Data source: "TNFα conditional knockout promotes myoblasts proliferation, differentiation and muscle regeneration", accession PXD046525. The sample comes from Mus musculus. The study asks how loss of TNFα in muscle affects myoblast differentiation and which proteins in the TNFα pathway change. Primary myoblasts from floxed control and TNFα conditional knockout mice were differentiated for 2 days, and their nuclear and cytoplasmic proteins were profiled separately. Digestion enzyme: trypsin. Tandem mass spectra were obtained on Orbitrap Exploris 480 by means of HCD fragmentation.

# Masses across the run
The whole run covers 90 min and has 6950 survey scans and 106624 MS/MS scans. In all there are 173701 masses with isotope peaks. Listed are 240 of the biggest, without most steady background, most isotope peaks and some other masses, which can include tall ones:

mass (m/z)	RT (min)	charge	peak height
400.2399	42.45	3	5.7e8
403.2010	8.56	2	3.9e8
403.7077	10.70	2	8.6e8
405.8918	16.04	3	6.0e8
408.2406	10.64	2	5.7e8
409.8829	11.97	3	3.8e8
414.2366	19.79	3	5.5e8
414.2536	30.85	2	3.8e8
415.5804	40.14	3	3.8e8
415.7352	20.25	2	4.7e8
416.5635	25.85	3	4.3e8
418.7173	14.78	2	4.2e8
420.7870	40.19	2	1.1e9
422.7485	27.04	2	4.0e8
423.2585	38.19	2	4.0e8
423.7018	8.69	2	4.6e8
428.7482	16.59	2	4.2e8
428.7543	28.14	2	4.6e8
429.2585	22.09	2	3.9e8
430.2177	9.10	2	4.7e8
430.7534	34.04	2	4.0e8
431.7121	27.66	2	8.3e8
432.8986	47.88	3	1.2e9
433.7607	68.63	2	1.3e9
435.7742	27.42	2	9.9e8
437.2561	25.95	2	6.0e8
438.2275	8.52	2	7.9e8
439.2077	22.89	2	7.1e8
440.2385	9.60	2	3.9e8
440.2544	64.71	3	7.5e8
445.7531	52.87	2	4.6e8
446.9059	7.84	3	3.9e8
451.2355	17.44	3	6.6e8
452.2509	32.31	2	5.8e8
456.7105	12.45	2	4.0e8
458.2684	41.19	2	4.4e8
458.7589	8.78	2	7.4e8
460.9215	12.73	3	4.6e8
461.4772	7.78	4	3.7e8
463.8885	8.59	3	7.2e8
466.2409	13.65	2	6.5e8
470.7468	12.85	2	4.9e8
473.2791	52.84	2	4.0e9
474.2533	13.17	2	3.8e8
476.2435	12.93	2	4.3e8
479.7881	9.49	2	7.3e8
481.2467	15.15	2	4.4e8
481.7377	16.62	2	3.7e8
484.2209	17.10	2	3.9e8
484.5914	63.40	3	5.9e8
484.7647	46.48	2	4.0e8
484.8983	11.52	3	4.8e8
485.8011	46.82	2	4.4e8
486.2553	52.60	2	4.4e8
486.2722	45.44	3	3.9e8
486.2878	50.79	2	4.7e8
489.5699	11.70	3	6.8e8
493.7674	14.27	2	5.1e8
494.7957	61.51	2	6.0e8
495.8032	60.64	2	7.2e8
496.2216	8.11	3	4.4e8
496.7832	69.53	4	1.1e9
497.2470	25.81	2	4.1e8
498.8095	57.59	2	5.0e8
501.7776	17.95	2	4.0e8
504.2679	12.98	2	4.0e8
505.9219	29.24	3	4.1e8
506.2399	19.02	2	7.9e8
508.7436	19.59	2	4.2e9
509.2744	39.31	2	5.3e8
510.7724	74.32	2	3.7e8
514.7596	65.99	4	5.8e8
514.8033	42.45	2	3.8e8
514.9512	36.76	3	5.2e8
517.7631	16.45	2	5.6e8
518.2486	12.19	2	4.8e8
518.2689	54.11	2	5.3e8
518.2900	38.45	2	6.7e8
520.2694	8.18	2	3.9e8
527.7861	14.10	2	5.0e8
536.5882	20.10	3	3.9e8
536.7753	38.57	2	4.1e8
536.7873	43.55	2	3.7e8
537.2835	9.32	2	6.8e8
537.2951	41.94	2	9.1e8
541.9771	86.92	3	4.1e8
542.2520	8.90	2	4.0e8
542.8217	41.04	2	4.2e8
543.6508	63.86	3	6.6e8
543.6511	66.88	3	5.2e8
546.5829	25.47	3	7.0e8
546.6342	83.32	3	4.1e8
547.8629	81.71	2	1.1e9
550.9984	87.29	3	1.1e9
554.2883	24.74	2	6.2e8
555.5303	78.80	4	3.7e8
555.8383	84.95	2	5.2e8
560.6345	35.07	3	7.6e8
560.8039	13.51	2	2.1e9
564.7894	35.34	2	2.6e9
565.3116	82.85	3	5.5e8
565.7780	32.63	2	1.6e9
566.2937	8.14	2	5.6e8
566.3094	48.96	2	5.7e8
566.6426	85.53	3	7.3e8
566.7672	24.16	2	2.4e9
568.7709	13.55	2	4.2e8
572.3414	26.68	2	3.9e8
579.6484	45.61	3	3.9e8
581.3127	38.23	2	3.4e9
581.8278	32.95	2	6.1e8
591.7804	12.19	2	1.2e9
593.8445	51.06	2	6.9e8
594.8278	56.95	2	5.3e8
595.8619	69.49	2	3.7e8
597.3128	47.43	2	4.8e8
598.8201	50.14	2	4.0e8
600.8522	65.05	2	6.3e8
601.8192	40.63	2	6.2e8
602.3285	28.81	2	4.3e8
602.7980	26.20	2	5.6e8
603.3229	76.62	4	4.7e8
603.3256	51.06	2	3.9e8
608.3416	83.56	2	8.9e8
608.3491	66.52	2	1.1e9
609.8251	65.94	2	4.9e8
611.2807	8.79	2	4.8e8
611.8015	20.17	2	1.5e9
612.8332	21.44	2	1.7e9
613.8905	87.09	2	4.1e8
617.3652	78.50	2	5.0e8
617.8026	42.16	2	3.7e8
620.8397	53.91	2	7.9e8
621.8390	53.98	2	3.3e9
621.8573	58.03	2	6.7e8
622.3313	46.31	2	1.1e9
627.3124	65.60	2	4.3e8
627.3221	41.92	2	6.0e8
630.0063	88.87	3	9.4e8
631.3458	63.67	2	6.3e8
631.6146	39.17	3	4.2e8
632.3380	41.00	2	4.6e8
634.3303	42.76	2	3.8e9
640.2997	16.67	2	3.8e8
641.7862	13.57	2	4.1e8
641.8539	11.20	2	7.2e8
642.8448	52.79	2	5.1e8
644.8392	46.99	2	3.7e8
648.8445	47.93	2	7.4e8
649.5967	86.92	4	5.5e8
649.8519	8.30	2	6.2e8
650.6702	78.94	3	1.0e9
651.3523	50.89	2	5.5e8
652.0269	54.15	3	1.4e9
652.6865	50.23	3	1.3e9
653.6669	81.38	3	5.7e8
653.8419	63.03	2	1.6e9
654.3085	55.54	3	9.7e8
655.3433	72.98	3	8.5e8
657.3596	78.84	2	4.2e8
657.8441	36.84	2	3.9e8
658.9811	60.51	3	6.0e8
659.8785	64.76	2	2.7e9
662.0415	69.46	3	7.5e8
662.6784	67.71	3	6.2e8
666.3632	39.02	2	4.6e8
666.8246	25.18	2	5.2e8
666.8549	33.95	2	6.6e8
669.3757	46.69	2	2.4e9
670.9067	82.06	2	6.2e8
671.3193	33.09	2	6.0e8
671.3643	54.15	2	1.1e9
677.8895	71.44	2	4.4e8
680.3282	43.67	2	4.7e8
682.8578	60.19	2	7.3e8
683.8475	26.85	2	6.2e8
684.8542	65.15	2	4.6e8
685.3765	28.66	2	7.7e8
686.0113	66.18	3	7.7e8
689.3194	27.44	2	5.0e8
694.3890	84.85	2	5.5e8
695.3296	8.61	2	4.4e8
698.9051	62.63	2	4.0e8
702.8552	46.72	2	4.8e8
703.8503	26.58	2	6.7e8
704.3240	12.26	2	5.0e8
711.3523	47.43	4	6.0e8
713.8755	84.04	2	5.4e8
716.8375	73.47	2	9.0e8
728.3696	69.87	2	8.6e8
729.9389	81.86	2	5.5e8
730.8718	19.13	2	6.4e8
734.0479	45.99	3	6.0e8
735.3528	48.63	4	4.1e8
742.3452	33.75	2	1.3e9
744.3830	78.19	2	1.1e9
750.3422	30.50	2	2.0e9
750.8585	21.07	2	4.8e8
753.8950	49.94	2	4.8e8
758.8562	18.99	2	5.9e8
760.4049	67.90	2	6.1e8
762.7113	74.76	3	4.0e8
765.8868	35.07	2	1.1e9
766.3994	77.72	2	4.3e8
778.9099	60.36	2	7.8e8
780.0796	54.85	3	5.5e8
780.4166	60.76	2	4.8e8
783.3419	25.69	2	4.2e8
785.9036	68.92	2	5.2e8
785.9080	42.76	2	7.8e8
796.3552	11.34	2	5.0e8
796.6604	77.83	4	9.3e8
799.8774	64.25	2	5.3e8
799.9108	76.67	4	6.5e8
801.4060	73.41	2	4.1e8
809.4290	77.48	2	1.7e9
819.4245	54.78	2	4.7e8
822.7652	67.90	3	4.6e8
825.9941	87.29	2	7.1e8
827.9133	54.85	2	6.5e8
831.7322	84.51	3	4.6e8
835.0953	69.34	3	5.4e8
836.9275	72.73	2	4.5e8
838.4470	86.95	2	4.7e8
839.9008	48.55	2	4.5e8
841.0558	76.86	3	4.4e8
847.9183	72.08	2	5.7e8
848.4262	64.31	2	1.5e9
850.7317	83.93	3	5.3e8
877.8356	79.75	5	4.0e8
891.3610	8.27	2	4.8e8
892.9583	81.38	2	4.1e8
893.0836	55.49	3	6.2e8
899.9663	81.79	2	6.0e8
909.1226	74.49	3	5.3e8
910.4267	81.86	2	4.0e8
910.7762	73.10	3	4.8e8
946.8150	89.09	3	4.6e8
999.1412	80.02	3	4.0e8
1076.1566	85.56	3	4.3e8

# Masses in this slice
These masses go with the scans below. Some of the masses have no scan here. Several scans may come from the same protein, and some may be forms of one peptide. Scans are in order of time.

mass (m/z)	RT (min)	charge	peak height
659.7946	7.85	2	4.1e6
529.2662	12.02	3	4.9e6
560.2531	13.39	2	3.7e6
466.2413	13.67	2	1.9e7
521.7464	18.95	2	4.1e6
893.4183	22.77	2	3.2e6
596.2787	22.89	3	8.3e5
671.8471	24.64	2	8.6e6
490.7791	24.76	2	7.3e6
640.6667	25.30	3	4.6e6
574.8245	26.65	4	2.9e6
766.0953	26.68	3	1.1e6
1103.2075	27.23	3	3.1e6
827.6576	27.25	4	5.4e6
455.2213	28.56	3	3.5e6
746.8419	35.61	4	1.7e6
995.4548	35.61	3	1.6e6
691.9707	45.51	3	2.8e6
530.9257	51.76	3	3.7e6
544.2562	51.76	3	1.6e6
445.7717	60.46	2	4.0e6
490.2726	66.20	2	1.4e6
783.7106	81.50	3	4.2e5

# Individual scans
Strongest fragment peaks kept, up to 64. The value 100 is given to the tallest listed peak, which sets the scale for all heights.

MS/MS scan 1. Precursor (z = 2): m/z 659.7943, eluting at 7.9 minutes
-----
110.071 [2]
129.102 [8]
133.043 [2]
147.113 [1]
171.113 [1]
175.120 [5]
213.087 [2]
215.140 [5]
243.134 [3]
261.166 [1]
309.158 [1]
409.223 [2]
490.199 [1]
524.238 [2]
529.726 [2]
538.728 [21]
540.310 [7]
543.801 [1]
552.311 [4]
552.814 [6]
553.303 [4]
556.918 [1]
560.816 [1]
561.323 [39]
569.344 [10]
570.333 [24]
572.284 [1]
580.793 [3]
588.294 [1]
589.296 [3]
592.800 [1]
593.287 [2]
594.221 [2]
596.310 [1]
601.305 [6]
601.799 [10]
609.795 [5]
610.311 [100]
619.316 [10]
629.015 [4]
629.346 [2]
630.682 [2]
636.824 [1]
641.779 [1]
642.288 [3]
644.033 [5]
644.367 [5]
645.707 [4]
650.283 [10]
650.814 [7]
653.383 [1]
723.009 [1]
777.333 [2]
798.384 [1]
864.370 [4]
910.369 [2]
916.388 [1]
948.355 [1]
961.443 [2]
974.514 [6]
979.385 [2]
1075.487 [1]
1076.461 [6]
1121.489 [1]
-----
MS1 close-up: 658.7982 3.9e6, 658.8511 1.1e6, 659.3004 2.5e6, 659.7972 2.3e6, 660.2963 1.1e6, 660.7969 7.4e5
Assigned peaks: y1 +K at 147.113, y6 at 777.333, y7 +S at 864.370, y8 +D at 979.385, y8++ at 490.199, y9 +P at 1076.461, y9++ at 538.728, b2 +LE at 243.134, y1-H2O at 129.102, y9-H2O++ at 529.726, b5-H2O at 524.238, a2 at 215.140
Suggested sequence: LEPDSEDDDRK - high

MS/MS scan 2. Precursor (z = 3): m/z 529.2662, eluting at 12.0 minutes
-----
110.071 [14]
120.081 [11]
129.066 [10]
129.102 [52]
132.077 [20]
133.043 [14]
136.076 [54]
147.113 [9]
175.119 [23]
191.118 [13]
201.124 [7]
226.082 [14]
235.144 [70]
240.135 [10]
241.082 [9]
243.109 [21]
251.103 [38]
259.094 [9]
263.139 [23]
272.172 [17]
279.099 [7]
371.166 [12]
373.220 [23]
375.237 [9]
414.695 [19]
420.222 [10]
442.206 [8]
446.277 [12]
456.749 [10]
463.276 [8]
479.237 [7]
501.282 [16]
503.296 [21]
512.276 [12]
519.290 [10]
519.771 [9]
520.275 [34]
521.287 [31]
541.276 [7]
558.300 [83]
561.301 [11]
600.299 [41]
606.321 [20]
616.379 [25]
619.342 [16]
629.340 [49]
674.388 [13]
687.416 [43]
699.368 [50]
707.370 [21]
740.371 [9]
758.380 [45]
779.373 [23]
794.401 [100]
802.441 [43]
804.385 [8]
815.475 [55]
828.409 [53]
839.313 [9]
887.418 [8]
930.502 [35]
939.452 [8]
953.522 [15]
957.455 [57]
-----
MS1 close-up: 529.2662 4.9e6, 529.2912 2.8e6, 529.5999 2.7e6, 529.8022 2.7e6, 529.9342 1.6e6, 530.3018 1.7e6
Assigned peaks: y1 +R at 175.119, y2 +P at 272.172, y3 +T at 373.220, y4 +Q at 501.282, y5 +G at 558.300, y6 +A at 629.340, y7 +E at 758.380, y8 +E at 887.418, b6 at 600.299, b7 +V at 699.368, b8 +E at 828.409, b9 +E at 957.455, y5-NH3 at 541.276, y7-H2O at 740.371, b9-H2O at 939.452
Suggested sequence: KGPTTDVEEAGQTPR - very high
Likely co-fragmented peptide: NQQAIQTVR [z=2] - b2 at 243.109, b3 at 371.166, y3 at 375.237, b4 at 442.206, y4 at 503.296, y5 at 616.379, y6 at 687.416, y7 at 815.475

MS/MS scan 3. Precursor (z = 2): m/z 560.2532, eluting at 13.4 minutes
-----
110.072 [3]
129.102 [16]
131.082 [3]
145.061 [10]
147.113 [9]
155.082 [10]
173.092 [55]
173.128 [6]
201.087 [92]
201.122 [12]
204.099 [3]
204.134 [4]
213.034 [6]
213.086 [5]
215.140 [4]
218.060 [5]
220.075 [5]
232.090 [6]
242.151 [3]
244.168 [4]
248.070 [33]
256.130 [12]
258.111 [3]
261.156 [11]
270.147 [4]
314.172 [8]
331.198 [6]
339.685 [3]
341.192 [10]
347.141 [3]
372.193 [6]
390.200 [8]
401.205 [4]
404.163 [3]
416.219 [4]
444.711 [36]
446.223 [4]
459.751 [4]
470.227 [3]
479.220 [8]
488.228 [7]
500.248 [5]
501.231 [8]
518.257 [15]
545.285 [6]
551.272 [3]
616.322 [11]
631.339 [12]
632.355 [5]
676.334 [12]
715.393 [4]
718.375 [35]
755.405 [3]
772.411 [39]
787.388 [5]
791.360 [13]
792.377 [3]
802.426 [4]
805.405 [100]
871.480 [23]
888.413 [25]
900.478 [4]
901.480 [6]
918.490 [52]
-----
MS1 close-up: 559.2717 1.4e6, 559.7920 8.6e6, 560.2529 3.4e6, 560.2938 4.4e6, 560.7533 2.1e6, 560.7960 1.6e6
Assigned peaks: y1 +K at 147.113, y2 +P at 244.168, y3 +S at 331.198, y4 +D at 446.223, y6 +MV at 676.334, y7 +D at 791.360, y8 +P at 888.413, y8++ at 444.711, y9++ +S at 488.228, b2 +SG at 145.061, b3 +S at 232.090, y1-H2O at 129.102, y3-NH3 at 314.172, y9-H2O++ at 479.220, a3 at 204.099
Suggested sequence: SGSPDMVDSPK - very high
Likely co-fragmented peptide: AEISSIQENK [z=2] - b2 at 201.087, y2 at 261.156, y3 at 390.200, b4 at 401.205, y4 at 518.257, y5 at 631.339, y6 at 718.375, y7 at 805.405, y8 at 918.490

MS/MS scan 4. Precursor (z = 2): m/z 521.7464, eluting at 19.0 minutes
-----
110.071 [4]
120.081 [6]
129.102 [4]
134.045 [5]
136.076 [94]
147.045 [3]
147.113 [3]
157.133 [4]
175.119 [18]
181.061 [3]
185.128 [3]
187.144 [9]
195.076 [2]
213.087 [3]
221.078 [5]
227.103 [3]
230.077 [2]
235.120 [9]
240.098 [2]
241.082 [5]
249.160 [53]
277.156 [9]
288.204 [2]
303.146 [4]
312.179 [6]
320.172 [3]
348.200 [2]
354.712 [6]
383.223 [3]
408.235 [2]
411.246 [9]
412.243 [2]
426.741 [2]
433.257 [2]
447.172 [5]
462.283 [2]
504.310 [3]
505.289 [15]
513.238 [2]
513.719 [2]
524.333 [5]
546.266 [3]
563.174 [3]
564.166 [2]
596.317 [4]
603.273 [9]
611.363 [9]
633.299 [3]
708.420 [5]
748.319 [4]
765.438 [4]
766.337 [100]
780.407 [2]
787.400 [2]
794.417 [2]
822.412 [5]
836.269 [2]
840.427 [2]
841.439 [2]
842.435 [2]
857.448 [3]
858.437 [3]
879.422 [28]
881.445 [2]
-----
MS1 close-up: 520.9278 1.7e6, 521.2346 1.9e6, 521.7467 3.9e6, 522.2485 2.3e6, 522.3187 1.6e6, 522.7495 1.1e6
Assigned peaks: y1 +D at 134.045, y2 +S at 221.078, y4 +PE at 447.172, y5 +R at 603.273, y6 +Y at 766.337, y7 +L at 879.422, b2 +YL at 277.156, b4 +YR at 596.317, b6 +PE at 822.412, y6-H2O at 748.319, a2 at 249.160, a6 at 794.417, precursor-NH3++ at 513.238, PE internal at 227.103, YR internal at 320.172, LYR internal at 433.257, YRPE internal at 546.266, imm Y at 136.076
Suggested sequence: YLYRPESD - very high

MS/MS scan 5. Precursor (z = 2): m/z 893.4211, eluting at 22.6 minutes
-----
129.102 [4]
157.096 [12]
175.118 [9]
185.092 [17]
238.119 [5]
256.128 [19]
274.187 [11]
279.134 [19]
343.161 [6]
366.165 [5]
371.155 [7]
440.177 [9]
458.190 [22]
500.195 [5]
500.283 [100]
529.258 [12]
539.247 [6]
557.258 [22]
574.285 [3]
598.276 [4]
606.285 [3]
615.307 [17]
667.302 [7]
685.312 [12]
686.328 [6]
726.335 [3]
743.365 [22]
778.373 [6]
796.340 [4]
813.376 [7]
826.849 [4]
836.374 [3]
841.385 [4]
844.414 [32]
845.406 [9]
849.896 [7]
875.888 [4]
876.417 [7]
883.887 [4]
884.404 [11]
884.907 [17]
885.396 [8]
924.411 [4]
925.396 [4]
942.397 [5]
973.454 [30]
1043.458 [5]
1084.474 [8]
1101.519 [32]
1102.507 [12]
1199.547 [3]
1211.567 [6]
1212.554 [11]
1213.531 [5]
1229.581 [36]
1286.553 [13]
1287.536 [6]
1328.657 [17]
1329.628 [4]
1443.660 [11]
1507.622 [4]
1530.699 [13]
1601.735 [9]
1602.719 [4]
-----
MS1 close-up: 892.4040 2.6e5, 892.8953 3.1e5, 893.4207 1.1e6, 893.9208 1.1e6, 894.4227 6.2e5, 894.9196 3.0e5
Assigned peaks: y1 +R at 175.118, y2 +V at 274.187, y4 +PE at 500.283, y5 +D at 615.307, y7 +GA at 743.365, y8 +T at 844.414, y9 +E at 973.454, y10 +Q at 1101.519, y11 +Q at 1229.581, y12 +V at 1328.657, y13 +D at 1443.660, y14 +S at 1530.699, y15 +A at 1601.735, y16++ +P at 849.896, b2 +SP at 185.092, b3 +A at 256.128, b4 +S at 343.161, b5 +D at 458.190, b6 +V at 557.258, b7 +Q at 685.312, b8 +Q at 813.376, b10 +ET at 1043.458, b13 +GAD at 1286.553, y5-NH3 at 598.276, y7-NH3 at 726.335, y10-NH3 at 1084.474, y11-H2O at 1211.567, y11-NH3 at 1212.554, y11-H2O++ at 606.285, y16-NH3++ at 841.385, b3-H2O at 238.119, b5-H2O at 440.177, b6-H2O at 539.247, b7-H2O at 667.302, b8-NH3 at 796.340, b9-H2O at 924.411, b9-NH3 at 925.396, a2 at 157.096, a6 at 529.258, precursor-H2O++ at 884.404, precursor-NH3++ at 884.907, PASD internal at 371.155
Suggested sequence: SPASDVQQETGADPEVR - very high

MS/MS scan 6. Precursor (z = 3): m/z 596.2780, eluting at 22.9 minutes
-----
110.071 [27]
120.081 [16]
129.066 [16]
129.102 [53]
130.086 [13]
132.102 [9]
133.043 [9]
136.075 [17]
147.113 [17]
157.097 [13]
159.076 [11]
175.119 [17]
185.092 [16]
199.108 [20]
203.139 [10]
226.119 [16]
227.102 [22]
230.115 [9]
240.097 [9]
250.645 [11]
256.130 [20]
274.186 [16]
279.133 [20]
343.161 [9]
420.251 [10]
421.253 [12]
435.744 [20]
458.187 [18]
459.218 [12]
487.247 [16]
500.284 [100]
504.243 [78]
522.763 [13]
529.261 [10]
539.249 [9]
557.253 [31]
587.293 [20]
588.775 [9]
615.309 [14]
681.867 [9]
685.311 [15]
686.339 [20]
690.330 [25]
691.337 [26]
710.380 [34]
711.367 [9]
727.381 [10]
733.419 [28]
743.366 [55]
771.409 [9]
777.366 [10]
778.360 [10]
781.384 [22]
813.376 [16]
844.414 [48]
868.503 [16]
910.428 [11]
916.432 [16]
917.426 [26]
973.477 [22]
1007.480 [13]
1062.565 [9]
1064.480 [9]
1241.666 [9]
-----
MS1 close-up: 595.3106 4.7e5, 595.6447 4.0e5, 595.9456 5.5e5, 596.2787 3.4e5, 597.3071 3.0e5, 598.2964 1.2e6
Assigned peaks: y1 +R at 175.119, y2 +V at 274.186, y4 +PE at 500.284, y4++ at 250.645, y5 +D at 615.309, y6 +A at 686.339, y7 +G at 743.366, y8 +T at 844.414, b2 +SP at 185.092, b3 +A at 256.130, b4 +S at 343.161, b5 +D at 458.187, b6 +V at 557.253, b7 +Q at 685.311, b8 +Q at 813.376, b6-H2O at 539.249, a2 at 157.097, a6 at 529.261, TGA internal at 230.115
Suggested sequence: SPASDVQQETGADPEVR via the M+1 peak - moderate or SPASDVQQ(deam)ETGADPEVR - very low

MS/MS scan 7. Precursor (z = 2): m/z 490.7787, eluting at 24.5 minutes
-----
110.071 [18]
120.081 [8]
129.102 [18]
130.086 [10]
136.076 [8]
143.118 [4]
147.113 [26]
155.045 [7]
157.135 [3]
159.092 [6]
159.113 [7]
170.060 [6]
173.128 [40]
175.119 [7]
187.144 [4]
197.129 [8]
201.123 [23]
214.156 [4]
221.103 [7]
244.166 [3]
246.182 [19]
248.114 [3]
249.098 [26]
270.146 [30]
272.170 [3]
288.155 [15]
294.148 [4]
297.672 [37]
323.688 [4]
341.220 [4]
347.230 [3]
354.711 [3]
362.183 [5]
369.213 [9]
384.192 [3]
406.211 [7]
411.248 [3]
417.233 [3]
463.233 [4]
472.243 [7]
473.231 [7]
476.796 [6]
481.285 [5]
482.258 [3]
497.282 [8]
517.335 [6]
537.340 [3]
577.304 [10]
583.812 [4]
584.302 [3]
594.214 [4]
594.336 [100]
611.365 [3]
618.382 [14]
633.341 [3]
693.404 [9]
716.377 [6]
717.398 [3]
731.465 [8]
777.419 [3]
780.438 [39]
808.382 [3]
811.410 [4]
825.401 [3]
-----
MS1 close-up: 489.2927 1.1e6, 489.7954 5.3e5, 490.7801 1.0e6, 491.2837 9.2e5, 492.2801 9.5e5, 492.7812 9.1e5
Assigned peaks: y1 +R at 175.119, y2 +P at 272.170, y4 +PQ at 497.282, y5 +P at 594.336, y5++ at 297.672, y6 +V at 693.404, y7 +S at 780.438, b2 +SL at 201.123, b3 +S at 288.155, y5-NH3 at 577.304, b3-H2O at 270.146, b4-H2O at 369.213, a2 at 173.128, VP internal at 197.129
Suggested sequence: SLSVPPQPR - very high

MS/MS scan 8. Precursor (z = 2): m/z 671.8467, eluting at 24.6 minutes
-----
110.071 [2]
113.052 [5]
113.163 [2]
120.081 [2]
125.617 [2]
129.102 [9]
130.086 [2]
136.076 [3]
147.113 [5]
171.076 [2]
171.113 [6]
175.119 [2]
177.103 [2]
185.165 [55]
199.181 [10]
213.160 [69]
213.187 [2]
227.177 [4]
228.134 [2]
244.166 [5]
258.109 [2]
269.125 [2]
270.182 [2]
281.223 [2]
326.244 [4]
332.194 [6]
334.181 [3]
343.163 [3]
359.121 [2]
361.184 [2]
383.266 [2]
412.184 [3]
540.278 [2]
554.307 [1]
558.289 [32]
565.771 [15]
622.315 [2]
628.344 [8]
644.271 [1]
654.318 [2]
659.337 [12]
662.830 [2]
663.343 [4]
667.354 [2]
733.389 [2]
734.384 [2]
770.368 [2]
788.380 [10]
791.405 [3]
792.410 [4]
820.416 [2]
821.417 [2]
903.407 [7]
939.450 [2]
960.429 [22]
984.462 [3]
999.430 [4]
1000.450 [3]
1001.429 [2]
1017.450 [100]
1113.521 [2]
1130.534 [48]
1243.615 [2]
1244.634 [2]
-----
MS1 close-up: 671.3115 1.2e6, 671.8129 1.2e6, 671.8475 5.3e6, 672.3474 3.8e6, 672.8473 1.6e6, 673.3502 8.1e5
Assigned peaks: y1 +K at 147.113, y3 +GQ at 332.194, y5 +PE at 558.289, y6 +T at 659.337, y7 +E at 788.380, y8 +D at 903.407, y9 +G at 960.429, y10 +G at 1017.450, y11 +I at 1130.534, y11++ at 565.771, y12 +L at 1243.615, y12++ at 622.315, b2 +VL at 213.160, b3 +I at 326.244, b4 +G at 383.266, y1-H2O at 129.102, y1-NH3 at 130.086, y5-H2O at 540.278, y7-H2O at 770.368, y10-H2O at 999.430, a2 at 185.165, IG internal at 171.113, LI-CO internal at 199.181, LI internal at 227.177, IGG internal at 228.134, IGGD internal at 343.163, GGDE internal at 359.121, PEGQ internal at 412.184
Suggested sequence: VLIGGDETPEGQK - very high

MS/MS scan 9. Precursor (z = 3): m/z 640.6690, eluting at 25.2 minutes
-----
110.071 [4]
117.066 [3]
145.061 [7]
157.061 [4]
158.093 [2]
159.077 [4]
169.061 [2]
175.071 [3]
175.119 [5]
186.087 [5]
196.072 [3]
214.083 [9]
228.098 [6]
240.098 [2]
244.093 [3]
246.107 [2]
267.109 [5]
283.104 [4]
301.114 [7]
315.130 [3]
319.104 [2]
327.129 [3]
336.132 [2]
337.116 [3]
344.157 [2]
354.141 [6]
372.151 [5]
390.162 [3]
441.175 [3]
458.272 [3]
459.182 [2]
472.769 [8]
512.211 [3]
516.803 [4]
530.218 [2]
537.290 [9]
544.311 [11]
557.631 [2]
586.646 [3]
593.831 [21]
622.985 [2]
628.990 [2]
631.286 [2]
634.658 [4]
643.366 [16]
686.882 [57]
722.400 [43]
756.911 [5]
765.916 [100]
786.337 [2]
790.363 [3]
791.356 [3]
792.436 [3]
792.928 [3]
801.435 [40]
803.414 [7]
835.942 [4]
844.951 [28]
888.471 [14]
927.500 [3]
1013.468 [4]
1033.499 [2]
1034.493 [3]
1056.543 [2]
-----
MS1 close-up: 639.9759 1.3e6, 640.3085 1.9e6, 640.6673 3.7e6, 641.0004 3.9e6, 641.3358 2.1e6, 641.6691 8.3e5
Assigned peaks: y1 +R at 175.119, y4 +PVS at 458.272, y9++ at 472.769, y10++ +E at 537.290, y11++ +I at 593.831, y12++ +V at 643.366, y13++ +S at 686.882, y14++ +A at 722.400, y15++ +S at 765.916, y16++ +A at 801.435, y17++ +S at 844.951, y18++ +S at 888.471, b2 +GS at 145.061, b5 +SSA at 390.162, y1-NH3 at 158.093, y9-NH3 at 927.500, y10-NH3 at 1056.543, y15-H2O++ at 756.911, y16-H2O++ at 792.436, y16-NH3++ at 792.928, y17-H2O++ at 835.942, b3-H2O at 214.083, b4-H2O at 301.114, b5-H2O at 372.151, b6-H2O at 459.182, b7-H2O at 530.218, a2 at 117.066, precursor-H2O+++ at 634.658, SS-H2O internal at 157.061, SA internal at 159.077, SS internal at 175.071, SSA-H2O internal at 228.098, SSA internal at 246.107
Suggested sequence: GSSSASASVIEGSSVRPVSR - high
Likely co-fragmented peptide: NAASQQDAVTEGAMPAATGK [z=3] - b2 at 186.087, b4 at 344.157, y6 at 544.311, b8 at 786.337, y9 at 803.414, y11 at 1033.499

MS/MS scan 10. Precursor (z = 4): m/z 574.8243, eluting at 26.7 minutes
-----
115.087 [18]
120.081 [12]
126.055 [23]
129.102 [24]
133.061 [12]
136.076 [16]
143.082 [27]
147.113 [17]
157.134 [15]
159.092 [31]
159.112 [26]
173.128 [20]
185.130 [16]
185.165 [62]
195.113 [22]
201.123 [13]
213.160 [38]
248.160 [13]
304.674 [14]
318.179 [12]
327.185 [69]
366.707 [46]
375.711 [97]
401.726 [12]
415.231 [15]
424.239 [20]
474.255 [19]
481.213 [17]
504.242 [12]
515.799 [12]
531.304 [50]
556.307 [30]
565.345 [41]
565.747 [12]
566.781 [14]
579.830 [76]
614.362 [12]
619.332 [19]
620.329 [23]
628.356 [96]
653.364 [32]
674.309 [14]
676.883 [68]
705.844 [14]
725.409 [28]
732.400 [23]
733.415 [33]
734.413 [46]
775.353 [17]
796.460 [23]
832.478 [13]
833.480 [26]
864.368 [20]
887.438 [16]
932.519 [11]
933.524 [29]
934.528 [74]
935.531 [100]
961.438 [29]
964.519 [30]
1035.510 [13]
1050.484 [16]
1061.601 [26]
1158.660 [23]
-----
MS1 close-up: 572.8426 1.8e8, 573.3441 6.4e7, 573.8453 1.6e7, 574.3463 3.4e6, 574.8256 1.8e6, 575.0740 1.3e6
Assigned peaks: y1 +K at 147.113, y2 +T at 248.160, y4 +PE at 474.255, y7 +PPK at 796.460, y10 +PPA at 1061.601, y10++ at 531.304, y11 +P at 1158.660, y11++ at 579.830, y12++ +P at 628.356, y13++ +P at 676.883, y14++ +P at 725.409, b2 +AA at 143.082, b6 at 556.307, b7 +P at 653.364, b7++ at 327.185, b8++ +P at 375.711, b9++ +P at 424.239, y1-H2O at 129.102, b7-H2O++ at 318.179, b8-H2O at 732.400, b8-H2O++ at 366.707, b9-H2O++ at 415.231, a2 at 115.087, PP internal at 195.113, PKPPPP internal at 614.362
Suggested sequence: AATSPKPPPPPPPPPAPPKPETK - very high

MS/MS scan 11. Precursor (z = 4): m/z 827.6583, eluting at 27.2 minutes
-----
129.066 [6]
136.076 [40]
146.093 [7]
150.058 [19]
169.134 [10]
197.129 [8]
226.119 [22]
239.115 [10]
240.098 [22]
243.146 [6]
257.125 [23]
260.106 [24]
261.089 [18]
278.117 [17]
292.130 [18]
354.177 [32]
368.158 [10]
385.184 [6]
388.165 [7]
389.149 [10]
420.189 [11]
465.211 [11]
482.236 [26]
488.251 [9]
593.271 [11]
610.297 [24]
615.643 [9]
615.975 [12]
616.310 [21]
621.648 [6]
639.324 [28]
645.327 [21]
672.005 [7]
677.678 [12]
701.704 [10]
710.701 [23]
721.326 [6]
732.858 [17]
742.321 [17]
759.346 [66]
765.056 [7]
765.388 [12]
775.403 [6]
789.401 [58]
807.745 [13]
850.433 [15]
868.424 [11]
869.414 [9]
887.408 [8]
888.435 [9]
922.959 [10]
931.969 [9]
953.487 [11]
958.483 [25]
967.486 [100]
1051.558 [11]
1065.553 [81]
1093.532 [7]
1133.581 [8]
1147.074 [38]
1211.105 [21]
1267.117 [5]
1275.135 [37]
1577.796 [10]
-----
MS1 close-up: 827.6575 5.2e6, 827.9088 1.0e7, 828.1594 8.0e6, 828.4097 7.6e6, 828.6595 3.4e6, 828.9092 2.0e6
Assigned peaks: y1 +M at 150.058, y2 +Q at 278.117, y6 at 759.346, y7 +Q at 887.408, b7 at 868.424, b9 +PQ at 1093.532, b12++ +PHH at 732.858, b13 +I at 1577.796, b13++ at 789.401, b16++ +PTS at 931.969, b16+++ at 621.648, b17++ +A at 967.486, b17+++ at 645.327, b18+++ +P at 677.678, b19++ +V at 1065.553, b19+++ at 710.701, b20++ +Y at 1147.074, b20+++ at 765.056, b21++ +Q at 1211.105, b21+++ at 807.745, b22++ +Q at 1275.135, b22+++ at 850.433, y2-H2O at 260.106, y2-NH3 at 261.089, y3-H2O at 388.165, y3-NH3 at 389.149, y6-NH3 at 742.321, b16-H2O++ at 922.959, b17-H2O++ at 958.483, PV-CO internal at 169.134, PV internal at 197.129, QP internal at 226.119, QQ internal at 257.125, YQ internal at 292.130, QQP internal at 354.177, QQQ internal at 385.184, YQQ internal at 420.189, QQQP internal at 482.236, PVYQ internal at 488.251, PQQQQ internal at 610.297, PVYQQ internal at 616.310, imm Y at 136.076, b20+++ isotope at 765.388
Suggested sequence: RPTEQQQPQPHHIPTSAPVYQQPQQQQM - very high

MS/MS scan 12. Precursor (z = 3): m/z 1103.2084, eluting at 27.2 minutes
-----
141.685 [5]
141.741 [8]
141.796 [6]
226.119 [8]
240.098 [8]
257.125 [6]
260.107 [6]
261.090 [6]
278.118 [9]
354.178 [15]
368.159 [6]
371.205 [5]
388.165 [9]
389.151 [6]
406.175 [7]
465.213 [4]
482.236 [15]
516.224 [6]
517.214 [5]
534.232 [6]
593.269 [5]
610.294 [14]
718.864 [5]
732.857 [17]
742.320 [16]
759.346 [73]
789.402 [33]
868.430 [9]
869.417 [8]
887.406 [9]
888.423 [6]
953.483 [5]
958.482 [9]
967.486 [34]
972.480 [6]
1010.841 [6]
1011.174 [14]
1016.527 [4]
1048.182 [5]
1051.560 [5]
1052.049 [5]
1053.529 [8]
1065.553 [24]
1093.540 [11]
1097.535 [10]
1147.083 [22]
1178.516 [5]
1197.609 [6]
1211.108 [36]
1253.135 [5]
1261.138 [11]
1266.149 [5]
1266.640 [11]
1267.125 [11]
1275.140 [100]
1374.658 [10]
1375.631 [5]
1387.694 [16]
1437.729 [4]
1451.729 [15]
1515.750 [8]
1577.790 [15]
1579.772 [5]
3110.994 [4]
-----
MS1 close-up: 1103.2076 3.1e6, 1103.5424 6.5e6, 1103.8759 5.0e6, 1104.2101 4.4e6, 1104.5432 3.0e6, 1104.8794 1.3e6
Same neutral mass as scan 11, at another charge and at about the same time. The peaks in common include scan 11's b17++, b19++, b20++, b21++, b22++, y2, y6 and y7.
Assigned peaks: y2 +QM at 278.118, y3 +Q at 406.175, y4 +Q at 534.232, y6 +PQ at 759.346, y7 +Q at 887.406, y9 +YQ at 1178.516, y11 +PV at 1374.658, b7 at 868.430, b9 +PQ at 1093.540, b12++ +PHH at 732.857, b13 +I at 1577.790, b13++ at 789.402, b17++ at 967.486, b19++ +PV at 1065.553, b20++ +Y at 1147.083, b21++ +Q at 1211.108, b22++ +Q at 1275.140, b24++ +PQ at 1387.694, b25++ +Q at 1451.729, b26++ +Q at 1515.750, b27++ +Q at 1579.772, y2-H2O at 260.107, y2-NH3 at 261.090, y3-H2O at 388.165, y3-NH3 at 389.151, y4-H2O at 516.224, y4-NH3 at 517.214, y6-NH3 at 742.320, b17-H2O++ at 958.482, b22-H2O++ at 1266.149, b22-NH3++ at 1266.640, precursor-NH3+++ at 1097.535, QP internal at 226.119, QQ internal at 257.125, QQP internal at 354.178, QQQP internal at 482.236, PQQQQ internal at 610.294
Suggested sequence: RPTEQQQPQPHHIPTSAPVYQQPQQQQM - high

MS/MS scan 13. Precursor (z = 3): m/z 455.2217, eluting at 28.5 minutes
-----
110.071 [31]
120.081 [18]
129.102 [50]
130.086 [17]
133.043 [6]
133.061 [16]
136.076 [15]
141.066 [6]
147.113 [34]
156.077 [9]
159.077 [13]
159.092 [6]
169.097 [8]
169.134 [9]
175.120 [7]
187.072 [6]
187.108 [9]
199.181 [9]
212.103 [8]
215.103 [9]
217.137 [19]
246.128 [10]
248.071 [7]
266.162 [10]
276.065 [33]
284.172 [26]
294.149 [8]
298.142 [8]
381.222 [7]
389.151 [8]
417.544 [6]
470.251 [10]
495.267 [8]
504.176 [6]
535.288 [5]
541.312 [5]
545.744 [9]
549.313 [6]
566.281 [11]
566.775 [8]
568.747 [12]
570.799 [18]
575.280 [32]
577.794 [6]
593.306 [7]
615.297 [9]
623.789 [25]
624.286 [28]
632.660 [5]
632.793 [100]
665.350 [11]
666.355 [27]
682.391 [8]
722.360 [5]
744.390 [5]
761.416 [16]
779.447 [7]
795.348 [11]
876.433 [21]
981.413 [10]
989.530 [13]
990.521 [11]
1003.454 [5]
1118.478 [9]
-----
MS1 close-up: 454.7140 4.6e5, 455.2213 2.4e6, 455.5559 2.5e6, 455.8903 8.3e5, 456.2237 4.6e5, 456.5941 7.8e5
Assigned peaks: y1 +K at 147.113, y2 +H at 284.172, y3 +W at 470.251, y5 +KY at 761.416, y6 +D at 876.433, y7 +L at 989.530, y7++ at 495.267, y8++ +C(cam) at 575.280, y9++ +N(deam) at 632.793, b2 +VN(deam) at 215.103, y1-H2O at 129.102, y1-NH3 at 130.086, y2-H2O at 266.162, y5-NH3 at 744.390, y9-H2O++ at 623.789, y9-NH3++ at 624.286, a2 at 187.108, N(deam)C(cam)-CO internal at 248.071, N(deam)C(cam) internal at 276.065, N(deam)C(cam)L internal at 389.151, N(deam)C(cam)LD internal at 504.176, imm H at 110.071, imm C(cam) at 133.043, imm Y at 136.076, imm W at 159.092
Suggested sequence: VN(deam)C(cam)LDKYWHK - very high

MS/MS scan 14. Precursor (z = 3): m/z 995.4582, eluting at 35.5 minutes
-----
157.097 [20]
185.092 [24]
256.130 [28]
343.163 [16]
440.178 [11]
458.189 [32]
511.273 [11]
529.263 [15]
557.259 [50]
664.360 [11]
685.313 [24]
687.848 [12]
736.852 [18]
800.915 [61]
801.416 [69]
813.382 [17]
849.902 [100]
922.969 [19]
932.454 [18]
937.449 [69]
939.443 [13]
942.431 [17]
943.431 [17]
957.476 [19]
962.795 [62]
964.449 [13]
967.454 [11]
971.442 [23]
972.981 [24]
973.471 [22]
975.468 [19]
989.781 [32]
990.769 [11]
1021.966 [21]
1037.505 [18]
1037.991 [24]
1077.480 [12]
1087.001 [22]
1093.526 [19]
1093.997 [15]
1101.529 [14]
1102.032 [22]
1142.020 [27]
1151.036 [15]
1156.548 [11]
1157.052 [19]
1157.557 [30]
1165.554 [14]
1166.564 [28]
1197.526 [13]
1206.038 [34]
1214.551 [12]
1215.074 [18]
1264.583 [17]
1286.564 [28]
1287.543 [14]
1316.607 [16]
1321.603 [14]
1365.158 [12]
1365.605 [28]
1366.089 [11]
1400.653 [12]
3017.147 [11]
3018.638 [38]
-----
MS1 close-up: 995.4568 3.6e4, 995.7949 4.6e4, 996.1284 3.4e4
Compared with scan 5, the neutral mass is about 1198.53 Da heavier. The peaks in common include scan 5's b2, b3, b4, b5, b6, b7, b8 and b13.
Assigned peaks: y4 at 511.273, y8 at 937.449, y12++ at 736.852, y14++ +PE at 849.902, y17++ +GAD at 971.442, y18++ +T at 1021.966, y21++ +QQE at 1214.551, y23++ +DV at 1321.603, y25++ +AS at 1400.653, b2 +SP at 185.092, b3 +A at 256.130, b4 +S at 343.163, b5 +D at 458.189, b6 +V at 557.259, b7 +Q at 685.313, b8 +Q at 813.382, b9 +E at 942.431, b13 at 1286.564, y14-H3PO4++ at 800.915, y18-H3PO4++ at 972.981, y19-H3PO4++ at 1037.505, y19-H2O++ at 1077.480, y20-H3PO4++ at 1101.529, y20-NH3++ at 1142.020, y21-H3PO4++ at 1165.554, y21-NH3++ at 1206.038, y22-H3PO4++ at 1215.074, b5-H2O at 440.178, b14-H2O at 1365.605, b18-NH3++ at 932.454, b19-H3PO4++ at 975.468, a2 at 157.097, a6 at 529.263, precursor-H3PO4+++ at 962.795, precursor-NH3+++ at 989.781, y14-H3PO4++ isotope at 801.416, b9 isotope at 943.431, y20-H3PO4++ isotope at 1102.032
Suggested sequence: SPASDVQQETGADPEVRLS(ph)PAEEAHQR - high

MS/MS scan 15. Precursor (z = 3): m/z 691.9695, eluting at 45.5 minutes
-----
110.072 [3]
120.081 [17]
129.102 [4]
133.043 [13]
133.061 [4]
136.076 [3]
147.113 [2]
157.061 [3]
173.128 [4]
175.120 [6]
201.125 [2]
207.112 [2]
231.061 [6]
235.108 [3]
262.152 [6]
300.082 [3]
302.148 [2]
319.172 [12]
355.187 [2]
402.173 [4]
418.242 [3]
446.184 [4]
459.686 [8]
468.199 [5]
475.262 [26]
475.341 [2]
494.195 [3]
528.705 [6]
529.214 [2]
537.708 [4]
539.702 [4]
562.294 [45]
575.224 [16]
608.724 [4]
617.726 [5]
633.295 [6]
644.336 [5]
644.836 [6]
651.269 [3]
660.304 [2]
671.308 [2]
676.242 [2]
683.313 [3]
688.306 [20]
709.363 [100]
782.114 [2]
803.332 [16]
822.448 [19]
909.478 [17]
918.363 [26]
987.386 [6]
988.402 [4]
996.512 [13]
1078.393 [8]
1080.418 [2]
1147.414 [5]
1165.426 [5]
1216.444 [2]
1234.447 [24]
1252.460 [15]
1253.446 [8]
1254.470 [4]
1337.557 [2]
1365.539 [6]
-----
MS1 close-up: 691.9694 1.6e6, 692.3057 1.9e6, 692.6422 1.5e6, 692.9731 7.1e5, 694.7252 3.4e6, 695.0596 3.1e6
Assigned peaks: y1 +R at 175.120, y2 +S at 262.152, y3 +G at 319.172, y4 +V at 418.242, y5 +G at 475.262, y6 +S at 562.294, y7 +F at 709.363, y7++ at 355.187, y8 +I at 822.448, y9 +S at 909.478, y10 +S at 996.512, b3 +RC(cam)E at 446.184, b4 +E at 575.224, b5 +L at 688.306, b6 +D at 803.332, b6++ at 402.173, b7 +D at 918.363, b7++ at 459.686, b8 +C(cam) at 1078.393, b8++ at 539.702, b9 +S at 1165.426, b10 +S at 1252.460, b11 +I at 1365.539, y3-NH3 at 302.148, b9-H2O at 1147.414, b10-H2O at 1234.447, b10-H2O++ at 617.726, SI-CO internal at 173.128, SI internal at 201.125, FS-CO internal at 207.112, DD internal at 231.061, FS internal at 235.108, imm F at 120.081, imm C(cam) at 133.043
Suggested sequence: RC(cam)EELDDC(cam)SSIFSGVGSR - very high

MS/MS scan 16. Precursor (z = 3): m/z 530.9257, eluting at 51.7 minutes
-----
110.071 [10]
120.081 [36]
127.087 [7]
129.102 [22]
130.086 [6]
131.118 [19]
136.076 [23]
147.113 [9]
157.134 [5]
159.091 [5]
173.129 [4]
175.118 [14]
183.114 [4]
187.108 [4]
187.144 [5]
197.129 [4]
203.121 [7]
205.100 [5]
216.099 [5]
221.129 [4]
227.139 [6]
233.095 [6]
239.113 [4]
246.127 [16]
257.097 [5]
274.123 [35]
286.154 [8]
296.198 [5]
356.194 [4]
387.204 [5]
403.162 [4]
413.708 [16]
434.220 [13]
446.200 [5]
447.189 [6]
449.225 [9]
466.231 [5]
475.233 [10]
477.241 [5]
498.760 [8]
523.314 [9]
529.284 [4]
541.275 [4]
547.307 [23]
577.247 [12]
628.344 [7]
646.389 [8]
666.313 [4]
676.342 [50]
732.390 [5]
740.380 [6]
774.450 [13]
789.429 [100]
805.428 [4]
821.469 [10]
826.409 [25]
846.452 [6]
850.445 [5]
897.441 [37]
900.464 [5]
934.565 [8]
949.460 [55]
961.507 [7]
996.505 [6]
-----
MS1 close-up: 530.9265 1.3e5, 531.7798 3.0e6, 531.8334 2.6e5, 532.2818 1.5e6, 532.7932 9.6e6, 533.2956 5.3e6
Assigned peaks: y1 +R at 175.118, y5 at 628.344, y6++ +T(-h2o) at 356.194, y7 +D at 826.409, y7++ at 413.708, y8 +A at 897.441, y8++ at 449.225, y9 +V at 996.505, y9++ at 498.760, b2 +QS at 216.099, b4-H2O at 446.200, b4-NH3 at 447.189, b5-H2O at 577.247, imm F at 120.081
Suggested sequence: QSFTMVADT(-h2o)PENLR - moderate or QSFTMVAD(-h2o)TPENLR - very low

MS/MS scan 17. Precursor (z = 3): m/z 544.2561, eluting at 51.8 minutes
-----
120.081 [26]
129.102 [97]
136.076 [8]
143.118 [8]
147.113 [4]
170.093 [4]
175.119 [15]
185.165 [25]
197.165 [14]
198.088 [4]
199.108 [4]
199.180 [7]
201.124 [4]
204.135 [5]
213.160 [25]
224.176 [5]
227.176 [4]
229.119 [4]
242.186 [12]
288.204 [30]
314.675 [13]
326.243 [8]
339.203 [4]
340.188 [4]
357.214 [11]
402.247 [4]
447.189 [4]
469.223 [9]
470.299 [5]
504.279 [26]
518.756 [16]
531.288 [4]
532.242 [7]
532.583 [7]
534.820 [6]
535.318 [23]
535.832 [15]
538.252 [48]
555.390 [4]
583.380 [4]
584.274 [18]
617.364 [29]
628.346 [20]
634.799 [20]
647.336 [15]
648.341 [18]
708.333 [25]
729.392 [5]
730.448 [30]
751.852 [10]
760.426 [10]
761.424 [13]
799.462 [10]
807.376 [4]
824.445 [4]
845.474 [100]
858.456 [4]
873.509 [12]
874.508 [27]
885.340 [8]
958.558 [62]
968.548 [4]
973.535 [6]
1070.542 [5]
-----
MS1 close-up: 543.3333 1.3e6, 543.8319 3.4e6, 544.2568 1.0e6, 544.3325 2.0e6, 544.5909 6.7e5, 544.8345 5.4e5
Assigned peaks: y1 +R at 175.119, y2 +L at 288.204, y3 +N at 402.247, y4 +E at 531.288, y5 +P at 628.346, y5++ at 314.675, y6 +T at 729.392, y8++ +AD(na) at 469.223, y9++ +V at 518.756, y10++ +M at 584.274, y11++ +T at 634.799, y12++ +F at 708.333, y13++ +S at 751.852, b2-H2O at 198.088, b4-NH3 at 447.189, b8-NH3 at 885.340, precursor-H2O+++ at 538.252, imm F at 120.081
Suggested sequence: QSFTMVADTPENLR + a sodium ion in place of a proton (+21.982 Da) (site open) - high

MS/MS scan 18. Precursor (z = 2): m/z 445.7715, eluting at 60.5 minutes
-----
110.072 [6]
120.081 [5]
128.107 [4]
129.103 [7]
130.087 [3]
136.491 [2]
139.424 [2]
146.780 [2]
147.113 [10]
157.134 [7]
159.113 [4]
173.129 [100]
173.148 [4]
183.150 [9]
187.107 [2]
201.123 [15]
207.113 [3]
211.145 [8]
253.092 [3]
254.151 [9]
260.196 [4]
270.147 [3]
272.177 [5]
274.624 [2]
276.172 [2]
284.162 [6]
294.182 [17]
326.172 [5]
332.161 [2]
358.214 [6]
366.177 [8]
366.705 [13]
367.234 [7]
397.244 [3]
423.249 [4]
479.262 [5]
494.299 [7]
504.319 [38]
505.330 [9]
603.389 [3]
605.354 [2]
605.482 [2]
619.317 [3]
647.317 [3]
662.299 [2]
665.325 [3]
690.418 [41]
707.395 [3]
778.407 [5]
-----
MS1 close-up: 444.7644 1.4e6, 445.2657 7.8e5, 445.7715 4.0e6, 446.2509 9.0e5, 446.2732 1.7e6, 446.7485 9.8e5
Assigned peaks: no assignments
Suggested sequence: none found

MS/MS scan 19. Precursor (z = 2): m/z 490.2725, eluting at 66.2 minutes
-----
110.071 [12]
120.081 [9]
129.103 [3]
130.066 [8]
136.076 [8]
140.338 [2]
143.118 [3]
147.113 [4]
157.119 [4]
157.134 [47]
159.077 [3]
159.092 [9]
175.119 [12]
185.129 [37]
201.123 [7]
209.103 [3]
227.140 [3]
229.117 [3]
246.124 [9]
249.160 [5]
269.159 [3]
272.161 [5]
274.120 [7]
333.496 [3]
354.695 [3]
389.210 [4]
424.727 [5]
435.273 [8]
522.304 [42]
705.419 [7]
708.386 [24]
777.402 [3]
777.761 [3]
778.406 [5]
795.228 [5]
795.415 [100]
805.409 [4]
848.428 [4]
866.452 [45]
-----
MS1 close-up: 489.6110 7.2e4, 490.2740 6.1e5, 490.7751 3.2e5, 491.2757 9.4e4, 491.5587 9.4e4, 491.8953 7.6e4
Assigned peaks: y1 +R at 175.119, y3 +FL at 435.273, y4 +S at 522.304, y5 +W at 708.386, y5++ at 354.695, y6 +S at 795.415, y7 +A at 866.452, b2 +LA at 185.129, b3 +S at 272.161, y6-H2O at 777.402, y6-H2O++ at 389.210, y7-H2O++ at 424.727, a2 at 157.134, AS internal at 159.077, SW-CO internal at 246.124, SW internal at 274.120, imm F at 120.081, imm W at 159.092
Suggested sequence: LASWSFLR - very high

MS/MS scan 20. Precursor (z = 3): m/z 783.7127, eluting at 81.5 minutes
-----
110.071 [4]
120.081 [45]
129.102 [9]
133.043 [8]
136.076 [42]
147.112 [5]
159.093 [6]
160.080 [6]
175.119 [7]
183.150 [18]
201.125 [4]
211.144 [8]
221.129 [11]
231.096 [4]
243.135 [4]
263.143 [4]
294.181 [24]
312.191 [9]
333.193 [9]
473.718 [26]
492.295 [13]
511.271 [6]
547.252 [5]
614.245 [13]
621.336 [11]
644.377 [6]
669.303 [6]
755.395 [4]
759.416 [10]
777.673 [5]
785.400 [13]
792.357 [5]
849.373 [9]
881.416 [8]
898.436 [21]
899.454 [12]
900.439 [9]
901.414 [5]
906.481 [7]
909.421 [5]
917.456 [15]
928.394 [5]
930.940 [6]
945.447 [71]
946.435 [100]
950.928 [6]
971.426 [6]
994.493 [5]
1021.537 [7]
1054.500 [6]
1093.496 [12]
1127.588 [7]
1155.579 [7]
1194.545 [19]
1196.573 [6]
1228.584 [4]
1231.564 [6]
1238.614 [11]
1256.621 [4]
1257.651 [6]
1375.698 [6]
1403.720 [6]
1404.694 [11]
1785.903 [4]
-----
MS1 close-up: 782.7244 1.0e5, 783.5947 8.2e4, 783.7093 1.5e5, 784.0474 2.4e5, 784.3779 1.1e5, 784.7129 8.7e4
Assigned peaks: y1 +K at 147.112, y2 +W at 333.193, y7 at 792.357, y8 +G at 849.373, y9 +P at 946.435, y9++ at 473.718, y10 +F at 1093.496, y10++ at 547.252, y11 +T at 1194.545, y13 +PI at 1404.694, b5 at 669.303, b7 +LY at 945.447, b9 +PI at 1155.579, b10 +T at 1256.621, b11 +F at 1403.720, y1-H2O at 129.102, b10-H2O at 1238.614, a7 at 917.456, a9 at 1127.588, a11 at 1375.698, PI-CO internal at 183.150, SL internal at 201.125, PI internal at 211.144, PIT-H2O internal at 294.181, PIT internal at 312.191, imm F at 120.081, imm Y at 136.076, imm W at 159.093
Suggested sequence: RFDYSLYPITFPGDSAADWK - high

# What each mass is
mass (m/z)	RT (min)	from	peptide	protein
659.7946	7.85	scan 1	LEPDSEDDDRK	Myo18a
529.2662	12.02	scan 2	KGPTTDVEEAGQTPR	Myo18a
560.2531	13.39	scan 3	SGSPDMVDSPK	Myo18a
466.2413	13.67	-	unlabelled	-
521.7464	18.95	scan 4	YLYRPESD	Myo18a
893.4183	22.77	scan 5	SPASDVQQETGADPEVR	Myo18a
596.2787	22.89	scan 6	SPASDVQQETGADPEVR via the M+1 peak (uncertain)	Myo18a
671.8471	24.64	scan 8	VLIGGDETPEGQK	Ugdh
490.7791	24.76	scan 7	SLSVPPQPR	Myo18a
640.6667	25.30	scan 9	GSSSASASVIEGSSVRPVSR	Myo18a
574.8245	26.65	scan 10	AATSPKPPPPPPPPPAPPKPETK	Myo18a
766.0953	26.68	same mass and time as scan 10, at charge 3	AATSPKPPPPPPPPPAPPKPETK	Myo18a
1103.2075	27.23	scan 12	RPTEQQQPQPHHIPTSAPVYQQPQQQQM	Lasp1
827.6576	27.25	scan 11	RPTEQQQPQPHHIPTSAPVYQQPQQQQM	Lasp1
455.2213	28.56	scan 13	VN(deam)C(cam)LDKYWHK	Lasp1 (or a close relative)
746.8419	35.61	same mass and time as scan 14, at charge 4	SPASDVQQETGADPEVRLS(ph)PAEEAHQR	Myo18a
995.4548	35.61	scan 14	SPASDVQQETGADPEVRLS(ph)PAEEAHQR	Myo18a
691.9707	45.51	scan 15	RC(cam)EELDDC(cam)SSIFSGVGSR	Myo18a
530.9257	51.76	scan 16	QSFTMVADT(-h2o)PENLR (site uncertain)	Lasp1
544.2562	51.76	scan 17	QSFTMVADTPENLR and a sodium ion in place of a proton (+21.982 Da), position not fixed by the fragments	Lasp1
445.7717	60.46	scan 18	unlabelled	-
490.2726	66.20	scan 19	LASWSFLR	Gxylt1
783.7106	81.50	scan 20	RFDYSLYPITFPGDSAADWK	Gxylt1

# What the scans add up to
- Scans 1, 2, 3, 4, 5, 6, 7, 9, 10, 14 and 15: 10 peptides of Unconventional myosin-XVIIIa (Myo18a, A0A4Y5WWJ7). These scans cover residues 138-160, 209-219, 262-288, 2052-2069, 2188-2216, 2244-2254, 2368-2382 and 2402-2409 of its 2409 residues.
- Scans 11, 12, 13, 16 and 17: 3 peptides of LIM and SH3 domain protein 1 (Lasp1, Q61792). These scans cover residues 18-27, 60-73 and 154-181 of its 263 residues. 1 of the peptides could also come from a close relative.
- Scans 19 and 20: 2 peptides of Glucoside xylosyltransferase 1 (Gxylt1, Q3UHH8). These scans cover residues 127-154 of its 404 residues.